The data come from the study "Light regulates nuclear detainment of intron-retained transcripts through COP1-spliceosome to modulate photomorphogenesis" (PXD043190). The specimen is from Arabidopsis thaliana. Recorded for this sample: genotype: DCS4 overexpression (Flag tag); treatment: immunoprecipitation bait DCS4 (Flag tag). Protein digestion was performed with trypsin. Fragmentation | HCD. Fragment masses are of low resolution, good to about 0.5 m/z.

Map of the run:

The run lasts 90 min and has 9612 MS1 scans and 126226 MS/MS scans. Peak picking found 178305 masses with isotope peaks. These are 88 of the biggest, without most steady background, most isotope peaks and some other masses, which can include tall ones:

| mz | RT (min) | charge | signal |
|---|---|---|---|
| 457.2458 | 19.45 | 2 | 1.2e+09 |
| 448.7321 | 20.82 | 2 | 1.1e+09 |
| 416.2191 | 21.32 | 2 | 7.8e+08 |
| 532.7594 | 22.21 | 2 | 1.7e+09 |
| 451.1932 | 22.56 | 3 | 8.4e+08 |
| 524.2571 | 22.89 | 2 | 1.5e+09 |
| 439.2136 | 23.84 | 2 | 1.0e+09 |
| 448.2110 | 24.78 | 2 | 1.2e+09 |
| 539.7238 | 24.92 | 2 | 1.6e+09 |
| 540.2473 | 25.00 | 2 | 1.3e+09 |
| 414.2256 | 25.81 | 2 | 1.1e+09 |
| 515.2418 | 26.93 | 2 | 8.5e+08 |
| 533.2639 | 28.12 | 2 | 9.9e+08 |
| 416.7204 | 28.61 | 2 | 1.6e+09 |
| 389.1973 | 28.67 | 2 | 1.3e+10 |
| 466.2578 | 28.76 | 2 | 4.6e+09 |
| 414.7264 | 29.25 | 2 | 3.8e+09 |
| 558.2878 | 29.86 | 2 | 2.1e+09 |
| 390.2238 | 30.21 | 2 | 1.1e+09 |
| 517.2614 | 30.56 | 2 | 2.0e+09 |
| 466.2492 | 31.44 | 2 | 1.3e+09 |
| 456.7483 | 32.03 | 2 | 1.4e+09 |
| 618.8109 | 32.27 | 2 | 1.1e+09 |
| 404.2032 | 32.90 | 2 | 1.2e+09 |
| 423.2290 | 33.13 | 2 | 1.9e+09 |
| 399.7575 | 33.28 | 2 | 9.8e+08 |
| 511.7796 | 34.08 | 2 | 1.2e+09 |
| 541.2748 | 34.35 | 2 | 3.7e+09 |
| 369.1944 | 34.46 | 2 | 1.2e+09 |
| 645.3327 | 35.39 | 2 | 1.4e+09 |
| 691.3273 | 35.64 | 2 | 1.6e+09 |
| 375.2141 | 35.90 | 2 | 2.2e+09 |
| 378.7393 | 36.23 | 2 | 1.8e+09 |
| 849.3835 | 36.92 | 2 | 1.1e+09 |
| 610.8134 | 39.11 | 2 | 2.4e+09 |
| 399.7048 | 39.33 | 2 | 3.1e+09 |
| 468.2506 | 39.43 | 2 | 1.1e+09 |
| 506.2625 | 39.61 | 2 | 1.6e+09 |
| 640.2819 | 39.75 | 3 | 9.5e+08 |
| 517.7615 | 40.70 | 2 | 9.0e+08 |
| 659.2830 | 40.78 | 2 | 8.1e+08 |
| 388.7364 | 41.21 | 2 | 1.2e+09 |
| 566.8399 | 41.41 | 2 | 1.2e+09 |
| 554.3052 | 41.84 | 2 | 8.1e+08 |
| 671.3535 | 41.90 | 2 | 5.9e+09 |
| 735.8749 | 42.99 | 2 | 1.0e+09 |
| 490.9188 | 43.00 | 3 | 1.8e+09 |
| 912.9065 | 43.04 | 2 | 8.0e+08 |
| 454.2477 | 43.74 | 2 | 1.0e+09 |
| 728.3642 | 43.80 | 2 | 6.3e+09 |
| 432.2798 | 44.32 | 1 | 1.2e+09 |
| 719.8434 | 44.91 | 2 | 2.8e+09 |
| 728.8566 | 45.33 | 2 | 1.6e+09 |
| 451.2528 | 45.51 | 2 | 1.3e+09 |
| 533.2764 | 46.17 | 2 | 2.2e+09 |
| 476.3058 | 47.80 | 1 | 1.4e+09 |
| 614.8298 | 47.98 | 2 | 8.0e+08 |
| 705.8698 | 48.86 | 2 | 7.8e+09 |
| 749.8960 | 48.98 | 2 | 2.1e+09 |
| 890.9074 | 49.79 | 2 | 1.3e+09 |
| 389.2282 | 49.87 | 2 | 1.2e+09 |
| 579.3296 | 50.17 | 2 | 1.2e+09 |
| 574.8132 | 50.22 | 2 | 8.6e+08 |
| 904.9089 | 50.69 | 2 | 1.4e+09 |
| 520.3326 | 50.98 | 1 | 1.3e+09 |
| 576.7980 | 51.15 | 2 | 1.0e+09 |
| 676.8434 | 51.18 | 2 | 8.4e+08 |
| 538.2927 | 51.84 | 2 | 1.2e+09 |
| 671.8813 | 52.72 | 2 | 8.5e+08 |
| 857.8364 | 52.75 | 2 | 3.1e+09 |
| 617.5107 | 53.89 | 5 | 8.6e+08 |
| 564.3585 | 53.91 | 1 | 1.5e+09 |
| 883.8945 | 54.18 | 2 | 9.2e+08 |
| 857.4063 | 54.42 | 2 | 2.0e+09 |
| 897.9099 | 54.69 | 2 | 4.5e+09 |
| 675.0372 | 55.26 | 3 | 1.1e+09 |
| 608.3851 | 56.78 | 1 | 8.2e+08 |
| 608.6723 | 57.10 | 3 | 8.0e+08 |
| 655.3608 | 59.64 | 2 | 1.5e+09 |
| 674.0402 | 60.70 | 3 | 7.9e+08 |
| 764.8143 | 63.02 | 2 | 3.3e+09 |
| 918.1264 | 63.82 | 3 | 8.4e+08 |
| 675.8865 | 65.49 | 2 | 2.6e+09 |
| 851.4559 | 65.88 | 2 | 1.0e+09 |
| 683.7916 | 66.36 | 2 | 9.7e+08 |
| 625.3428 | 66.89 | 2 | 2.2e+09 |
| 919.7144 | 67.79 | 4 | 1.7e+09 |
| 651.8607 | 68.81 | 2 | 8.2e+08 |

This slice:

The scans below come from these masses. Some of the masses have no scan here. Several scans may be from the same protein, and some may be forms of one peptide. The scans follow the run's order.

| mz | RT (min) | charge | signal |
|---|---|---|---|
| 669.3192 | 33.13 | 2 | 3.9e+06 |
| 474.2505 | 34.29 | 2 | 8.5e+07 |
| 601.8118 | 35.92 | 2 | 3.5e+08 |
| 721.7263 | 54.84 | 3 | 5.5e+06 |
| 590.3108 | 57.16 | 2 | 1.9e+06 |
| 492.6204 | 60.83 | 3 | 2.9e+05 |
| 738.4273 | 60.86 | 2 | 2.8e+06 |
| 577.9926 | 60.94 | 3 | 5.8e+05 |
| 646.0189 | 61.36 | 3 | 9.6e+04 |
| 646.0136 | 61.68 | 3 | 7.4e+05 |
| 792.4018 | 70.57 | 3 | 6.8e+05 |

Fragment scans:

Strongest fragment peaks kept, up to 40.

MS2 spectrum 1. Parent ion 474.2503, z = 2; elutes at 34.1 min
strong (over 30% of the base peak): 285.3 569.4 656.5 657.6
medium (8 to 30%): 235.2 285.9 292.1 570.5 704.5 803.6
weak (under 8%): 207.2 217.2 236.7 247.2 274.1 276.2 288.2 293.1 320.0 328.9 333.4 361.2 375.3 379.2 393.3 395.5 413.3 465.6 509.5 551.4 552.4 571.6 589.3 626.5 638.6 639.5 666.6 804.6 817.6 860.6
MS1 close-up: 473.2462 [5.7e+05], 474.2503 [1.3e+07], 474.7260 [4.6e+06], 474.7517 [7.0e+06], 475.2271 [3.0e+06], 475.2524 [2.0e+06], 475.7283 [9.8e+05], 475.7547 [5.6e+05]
Ions assigned: {"276.2": "y2 +TR", "375.3": "y3 +V", "236.7": "y4^2+ +P", "569.4": "y5 +P", "285.3": "y5^2+", "656.5": "y6 +S", "328.9": "y6^2+", "803.6": "y7 +F", "860.6": "y8 +G", "292.1": "b3 +SGF", "379.2": "b4 +S", "551.4": "y5-18", "552.4": "y5-17", "274.1": "b3-18", "361.2": "b4-18", "570.5": "y5 isotope", "657.6": "y6 isotope", "804.6": "y7 isotope"}
Candidate: SGFSPPVTR [99%]
From: ATP-dependent RNA helicase DEAH11, chloroplastic (At4g01020, P0CE10)

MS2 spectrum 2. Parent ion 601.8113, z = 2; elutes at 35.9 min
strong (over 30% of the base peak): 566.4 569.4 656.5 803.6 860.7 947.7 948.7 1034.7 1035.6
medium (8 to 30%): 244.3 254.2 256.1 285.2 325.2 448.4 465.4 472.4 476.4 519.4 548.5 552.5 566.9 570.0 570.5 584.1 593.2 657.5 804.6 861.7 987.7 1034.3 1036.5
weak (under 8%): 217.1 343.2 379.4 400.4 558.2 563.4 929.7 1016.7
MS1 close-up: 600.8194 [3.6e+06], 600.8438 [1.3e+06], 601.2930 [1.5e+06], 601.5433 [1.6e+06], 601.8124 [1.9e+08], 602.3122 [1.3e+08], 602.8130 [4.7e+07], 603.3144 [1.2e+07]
Against scan 1, the neutral mass is about 255.12 Da heavier. Shared peaks include that scan's y5, y6, y7 and y8.
Ions assigned: {"472.4": "y4", "569.4": "y5 +P", "656.5": "y6 +S", "803.6": "y7 +F", "860.7": "y8 +G", "947.7": "y9 +S", "1034.7": "y10 +S", "566.4": "y11^2+ +P", "256.1": "b3 +APS", "343.2": "b4 +S", "400.4": "b5 +G", "552.5": "y5-17", "929.7": "y9-18", "465.4": "y9-18^2+", "1016.7": "y10-18", "325.2": "b4-18", "519.4": "a6", "593.2": "p-18^2+", "657.5": "y6 isotope", "804.6": "y7 isotope", "861.7": "y8 isotope", "948.7": "y9 isotope", "1035.6": "y10 isotope"}
Candidate: APSSGFSPPVTR [99%]
From: ATP-dependent RNA helicase DEAH11, chloroplastic (At4g01020, P0CE10)

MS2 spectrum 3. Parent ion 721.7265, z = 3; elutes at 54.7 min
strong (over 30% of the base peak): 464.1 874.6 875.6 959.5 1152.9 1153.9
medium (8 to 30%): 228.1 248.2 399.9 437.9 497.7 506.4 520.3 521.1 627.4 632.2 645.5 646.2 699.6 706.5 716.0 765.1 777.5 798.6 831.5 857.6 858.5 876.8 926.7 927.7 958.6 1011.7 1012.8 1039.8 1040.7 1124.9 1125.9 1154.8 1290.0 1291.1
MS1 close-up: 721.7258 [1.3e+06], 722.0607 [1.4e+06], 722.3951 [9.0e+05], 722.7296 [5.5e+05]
Ions assigned: {"248.2": "y2 +TK", "706.5": "y7", "777.5": "y8 +A", "874.6": "y9 +P", "437.9": "y9^2+", "506.4": "y10^2+ +H", "1124.9": "y11 +L", "228.1": "b2 +AR", "699.6": "b6", "798.6": "b7 +V", "399.9": "b7^2+", "926.7": "b8 +Q", "464.1": "b8^2+", "1039.8": "b9 +L", "1152.9": "b10 +L", "1290.0": "b11 +H", "645.5": "b11^2+", "765.1": "b14^2+ +PAA", "958.6": "b18^2+", "857.6": "b16^2+ or y9-17", "1011.7": "y10 or a9", "716.0": "p-18^3+", "875.6": "y9 isotope", "1040.7": "b9 isotope", "1125.9": "y11 isotope", "1153.9": "b10 isotope"}
Candidate: ARPNFIVQLLHPAAANSDTK [99%]
From: ATP-dependent RNA helicase DEAH11, chloroplastic (At4g01020, P0CE10) (or a close relative)

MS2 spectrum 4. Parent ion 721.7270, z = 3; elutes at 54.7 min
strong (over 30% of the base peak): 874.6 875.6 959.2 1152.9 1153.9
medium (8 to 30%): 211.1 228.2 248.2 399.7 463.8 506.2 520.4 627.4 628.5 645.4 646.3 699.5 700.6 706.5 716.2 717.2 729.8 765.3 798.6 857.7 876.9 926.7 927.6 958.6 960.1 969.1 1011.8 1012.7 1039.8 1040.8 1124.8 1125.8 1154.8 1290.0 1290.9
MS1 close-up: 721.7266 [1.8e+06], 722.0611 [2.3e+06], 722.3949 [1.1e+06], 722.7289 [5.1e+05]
The same precursor as scan 3 and at about the same time. The peaks in common include that scan's b10, b11, b11^2+, b14^2+, b18^2+, y2, y7 and y9.
Ions assigned: {"248.2": "y2 +TK", "706.5": "y7", "874.6": "y9 +PA", "228.2": "b2 +AR", "699.5": "b6", "798.6": "b7 +V", "926.7": "b8 +Q", "1039.8": "b9 +L", "520.4": "b9^2+", "1152.9": "b10 +L", "1290.0": "b11 +H", "645.4": "b11^2+", "729.8": "b13^2+ +PA", "765.3": "b14^2+ +A", "857.7": "b16^2+ +AN", "958.6": "b18^2+ +SD", "1011.8": "a9 or y10", "1124.8": "y11 or a10", "875.6": "y9 isotope", "927.6": "b8 isotope", "1040.8": "b9 isotope", "1153.9": "b10 isotope", "1290.9": "b11 isotope"}
Candidate: ARPNFIVQLLHPAAANSDTK [99%]
From: ATP-dependent RNA helicase DEAH11, chloroplastic (At4g01020, P0CE10) (or a close relative)

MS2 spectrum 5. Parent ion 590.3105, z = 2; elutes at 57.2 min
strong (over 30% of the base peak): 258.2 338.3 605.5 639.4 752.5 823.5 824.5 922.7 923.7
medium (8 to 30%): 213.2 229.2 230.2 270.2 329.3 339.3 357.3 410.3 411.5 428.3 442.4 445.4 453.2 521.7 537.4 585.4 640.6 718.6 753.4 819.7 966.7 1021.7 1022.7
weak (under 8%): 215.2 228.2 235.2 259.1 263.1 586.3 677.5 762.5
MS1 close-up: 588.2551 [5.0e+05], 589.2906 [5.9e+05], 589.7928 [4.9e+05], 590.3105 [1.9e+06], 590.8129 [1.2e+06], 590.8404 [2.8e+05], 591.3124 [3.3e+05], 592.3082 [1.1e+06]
Ions assigned: {"338.3": "y2 +YR", "453.2": "y3 +D", "639.4": "y4 +W", "752.5": "y5 +L", "823.5": "y6 +A", "922.7": "y7 +V", "1021.7": "y8 +V", "258.2": "b3 +SAV", "357.3": "b4 +V", "428.3": "b5 +A", "410.3": "b5-18", "329.3": "a4", "640.6": "y4 isotope", "753.4": "y5 isotope", "824.5": "y6 isotope", "923.7": "y7 isotope", "1022.7": "y8 isotope"}
Candidate: SAVVALWDYR [99%]
From: ATP-dependent RNA helicase DEAH11, chloroplastic (At4g01020, P0CE10) (or a close relative)

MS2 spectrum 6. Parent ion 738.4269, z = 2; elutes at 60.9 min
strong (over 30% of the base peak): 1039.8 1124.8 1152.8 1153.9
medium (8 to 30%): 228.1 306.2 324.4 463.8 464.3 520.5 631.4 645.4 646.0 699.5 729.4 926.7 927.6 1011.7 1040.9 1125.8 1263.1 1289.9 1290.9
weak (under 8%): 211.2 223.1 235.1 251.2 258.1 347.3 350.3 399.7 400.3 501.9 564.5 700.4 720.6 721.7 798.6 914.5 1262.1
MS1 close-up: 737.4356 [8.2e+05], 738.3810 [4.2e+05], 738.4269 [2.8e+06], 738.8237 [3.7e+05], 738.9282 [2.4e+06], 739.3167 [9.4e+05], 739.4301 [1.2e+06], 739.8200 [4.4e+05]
Against scan 3, this peptide measures about 687.32 Da lighter. The peaks in common include that scan's b2, b6, b7, b8, b9, b10 and b11.
Ions assigned: {"324.4": "y3 +HPA", "228.1": "b2 +AR", "699.5": "b6", "350.3": "b6^2+", "798.6": "b7 +V", "926.7": "b8 +Q", "1039.8": "b9 +L", "520.5": "b9^2+", "1152.8": "b10 +L", "1289.9": "b11 +H", "306.2": "y3-18", "211.2": "b2-17", "1011.7": "a9", "1124.8": "a10", "729.4": "p-18^2+", "927.6": "b8 isotope", "1040.9": "b9 isotope", "1153.9": "b10 isotope", "1290.9": "b11 isotope"}
Candidate: ARPNFIVQLLHPA [99%]
From: ATP-dependent RNA helicase DEAH11, chloroplastic (At4g01020, P0CE10) (or a close relative)

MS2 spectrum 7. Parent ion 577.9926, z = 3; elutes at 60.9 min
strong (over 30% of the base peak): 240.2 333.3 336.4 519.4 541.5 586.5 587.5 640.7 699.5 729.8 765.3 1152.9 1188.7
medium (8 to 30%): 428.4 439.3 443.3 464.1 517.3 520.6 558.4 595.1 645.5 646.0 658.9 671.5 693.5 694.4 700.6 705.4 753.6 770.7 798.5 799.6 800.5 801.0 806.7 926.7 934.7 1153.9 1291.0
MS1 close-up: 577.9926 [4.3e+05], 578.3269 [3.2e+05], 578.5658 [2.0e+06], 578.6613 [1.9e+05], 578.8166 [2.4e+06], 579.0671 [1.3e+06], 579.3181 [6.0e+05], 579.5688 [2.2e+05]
Compared with scan 6, this peptide measures about 256.12 Da heavier. Shared peaks include scan 6's b6, b7, b8, b9^2+ and b10.
Ions assigned: {"443.3": "y5", "693.5": "y7 +LH", "806.7": "y8 +L", "934.7": "y9 +Q", "517.3": "y10^2+ +V", "439.3": "b4", "586.5": "b5 +F", "699.5": "b6 +I", "798.5": "b7 +V", "926.7": "b8 +Q", "464.1": "b8^2+", "520.6": "b9^2+ +L", "1152.9": "b10 +L", "645.5": "b11^2+ +H", "729.8": "b13^2+ +PA", "765.3": "b14^2+ +A", "800.5": "b15^2+ +A", "558.4": "a5", "587.5": "b5 isotope", "700.6": "b6 isotope", "1153.9": "b10 isotope"}
Candidate: ARPNFIVQLLHPAAAN [99%]
From: ATP-dependent RNA helicase DEAH11, chloroplastic (At4g01020, P0CE10) (or a close relative)

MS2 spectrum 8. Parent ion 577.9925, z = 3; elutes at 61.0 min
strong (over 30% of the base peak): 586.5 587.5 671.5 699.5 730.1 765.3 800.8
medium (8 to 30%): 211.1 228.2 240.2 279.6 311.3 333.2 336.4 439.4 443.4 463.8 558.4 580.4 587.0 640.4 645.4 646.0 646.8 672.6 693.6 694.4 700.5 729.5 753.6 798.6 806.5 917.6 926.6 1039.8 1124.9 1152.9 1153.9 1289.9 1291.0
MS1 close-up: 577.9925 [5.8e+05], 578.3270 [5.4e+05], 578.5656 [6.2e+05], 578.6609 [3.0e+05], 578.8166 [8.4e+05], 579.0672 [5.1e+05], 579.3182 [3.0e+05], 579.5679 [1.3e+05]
The same precursor as scan 7 and at about the same time. Shared peaks include scan 7's b10, b11^2+, b13^2+, b14^2+, b15^2+, y5, y7 and y8.
Ions assigned: {"443.4": "y5", "580.4": "y6 +H", "693.6": "y7 +L", "806.5": "y8 +L", "228.2": "b2 +AR", "439.4": "b4 +PN", "586.5": "b5 +F", "699.5": "b6 +I", "798.6": "b7 +V", "926.6": "b8 +Q", "463.8": "b8^2+", "1039.8": "b9 +L", "1152.9": "b10 +L", "1289.9": "b11 +H", "645.4": "b11^2+", "729.5": "b13^2+ +PA", "765.3": "b14^2+ +A", "800.8": "b15^2+ +A", "917.6": "y9-17", "558.4": "a5", "671.5": "a6", "700.5": "b6 isotope", "1291.0": "b11 isotope"}
Candidate: ARPNFIVQLLHPAAAN [99%]
From: ATP-dependent RNA helicase DEAH11, chloroplastic (At4g01020, P0CE10) (or a close relative)

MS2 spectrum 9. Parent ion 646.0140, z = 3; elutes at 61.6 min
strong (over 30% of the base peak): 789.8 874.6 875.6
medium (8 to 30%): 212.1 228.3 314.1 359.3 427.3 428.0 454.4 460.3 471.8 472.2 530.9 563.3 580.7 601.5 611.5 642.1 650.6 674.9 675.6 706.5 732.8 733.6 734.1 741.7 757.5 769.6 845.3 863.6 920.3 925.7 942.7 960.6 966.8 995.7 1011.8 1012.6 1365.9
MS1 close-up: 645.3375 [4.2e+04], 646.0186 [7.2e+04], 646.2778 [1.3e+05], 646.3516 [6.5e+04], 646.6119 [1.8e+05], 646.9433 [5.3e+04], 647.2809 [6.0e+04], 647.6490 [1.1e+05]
Against scan 3, this peptide measures about 227.14 Da lighter. Recurring here: that scan's y7 and y9. Shifted by that mass, divided by the ion's charge: scan 3's b6 to 472.2 (b4 here), b10 to 925.7 (b8 here), b18^2+ to 845.3 (b16^2+ here).
Ions assigned: {"706.5": "y7", "874.6": "y9 +PA", "1011.8": "y10 +H", "1365.9": "y13 +QLL", "789.8": "y15^2+ +IV", "920.3": "y17^2+ +NF", "212.1": "b2 +PN", "359.3": "b3 +F", "472.2": "b4 +I", "925.7": "b8", "580.7": "b10^2+ +HP", "845.3": "b16^2+", "454.4": "b4-18", "875.6": "y9 isotope", "1012.6": "y10 isotope"}
Candidate: PNFIVQLLHPAAANSDTK [99%]
From: ATP-dependent RNA helicase DEAH11, chloroplastic (At4g01020, P0CE10) (or a close relative)

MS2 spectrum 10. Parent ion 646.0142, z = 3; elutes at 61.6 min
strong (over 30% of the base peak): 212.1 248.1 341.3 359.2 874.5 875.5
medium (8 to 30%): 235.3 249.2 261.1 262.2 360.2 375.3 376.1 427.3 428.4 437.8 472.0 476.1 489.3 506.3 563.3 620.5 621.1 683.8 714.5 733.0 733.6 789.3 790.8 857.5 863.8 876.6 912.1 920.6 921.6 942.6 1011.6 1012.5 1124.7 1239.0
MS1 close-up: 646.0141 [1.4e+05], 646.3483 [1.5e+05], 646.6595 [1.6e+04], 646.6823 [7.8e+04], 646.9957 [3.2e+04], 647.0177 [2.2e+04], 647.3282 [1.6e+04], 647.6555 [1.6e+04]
Same precursor as scan 9 and at about the same time. Shared peaks include that scan's b2, b3, y9 and y10.
Ions assigned: {"248.1": "y2 +TK", "874.5": "y9", "437.8": "y9^2+", "1011.6": "y10 +H", "506.3": "y10^2+", "1124.7": "y11 +L", "683.8": "y13^2+ +QL", "733.0": "y14^2+ +V", "489.3": "y14^3+", "789.3": "y15^2+ +I", "212.1": "b2 +PN", "359.2": "b3 +F", "341.3": "b3-18 or b6-18^2+", "875.5": "y9 isotope"}
Candidate: PNFIVQLLHPAAANSDTK [90%]
From: ATP-dependent RNA helicase DEAH11, chloroplastic (At4g01020, P0CE10) (or a close relative)

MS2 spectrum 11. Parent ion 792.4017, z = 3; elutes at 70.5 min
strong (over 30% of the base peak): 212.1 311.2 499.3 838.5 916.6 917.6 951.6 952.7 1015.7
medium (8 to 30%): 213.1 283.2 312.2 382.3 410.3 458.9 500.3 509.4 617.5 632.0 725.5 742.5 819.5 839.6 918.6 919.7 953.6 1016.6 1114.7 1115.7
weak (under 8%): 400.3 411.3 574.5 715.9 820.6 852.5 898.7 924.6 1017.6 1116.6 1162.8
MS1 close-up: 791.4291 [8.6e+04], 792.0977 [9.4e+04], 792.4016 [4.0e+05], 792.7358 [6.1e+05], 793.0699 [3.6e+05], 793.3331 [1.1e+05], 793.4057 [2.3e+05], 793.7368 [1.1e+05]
Ions assigned: {"617.5": "y5", "819.5": "y7 +SD", "410.3": "y7^2+", "916.6": "y8 +P", "458.9": "y8^2+", "1015.7": "y9 +V", "1114.7": "y10 +V", "400.3": "b3 +HDF", "499.3": "b4 +V", "725.5": "b6 +PE", "838.5": "b7 +L", "951.6": "b8 +I", "1162.8": "b10 +PN", "382.3": "b3-18", "839.6": "b7 isotope", "917.6": "y8 isotope", "952.7": "b8 isotope", "1016.6": "y9 isotope", "1115.7": "y10 isotope"}
Candidate: HDFVPELIPNVVVPSDMD[-18.0106]ELK [50%]; alternatively HDFVPELIPNVVVPSDMDE[-18.0106]LK [25%]; alternatively HDFVPELIPNVVVPSD[-18.0106]MDELK [5%]
The site of the modification is ambiguous.
From: ATP-dependent RNA helicase DEAH11, chloroplastic (At4g01020, P0CE10)

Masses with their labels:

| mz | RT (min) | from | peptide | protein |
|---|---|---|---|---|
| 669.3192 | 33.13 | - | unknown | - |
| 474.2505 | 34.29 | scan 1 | SGFSPPVTR | At4g01020 |
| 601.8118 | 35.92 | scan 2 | APSSGFSPPVTR | At4g01020 |
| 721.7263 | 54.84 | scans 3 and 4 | ARPNFIVQLLHPAAANSDTK | At4g01020 (or a close relative) |
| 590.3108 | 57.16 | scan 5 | SAVVALWDYR | At4g01020 (or a close relative) |
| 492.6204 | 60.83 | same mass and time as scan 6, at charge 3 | ARPNFIVQLLHPA | At4g01020 (or a close relative) |
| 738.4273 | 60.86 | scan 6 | ARPNFIVQLLHPA | At4g01020 (or a close relative) |
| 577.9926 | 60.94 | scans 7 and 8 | ARPNFIVQLLHPAAAN | At4g01020 (or a close relative) |
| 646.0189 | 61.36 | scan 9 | PNFIVQLLHPAAANSDTK | At4g01020 (or a close relative) |
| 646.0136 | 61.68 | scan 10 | PNFIVQLLHPAAANSDTK | At4g01020 (or a close relative) |
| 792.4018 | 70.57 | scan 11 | HDFVPELIPNVVVPSDMD[-18.0106]ELK (site uncertain) | At4g01020 |

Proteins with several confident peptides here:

- Scans 1, 2, 3, 4, 5, 6, 7, 8, 9, 10 and 11: 8 peptides of ATP-dependent RNA helicase DEAH11, chloroplastic (At4g01020, P0CE10). These scans cover residues 68-99, 142-151 and 156-176 of its 1787 residues. 5 of the peptides could also come from a close relative.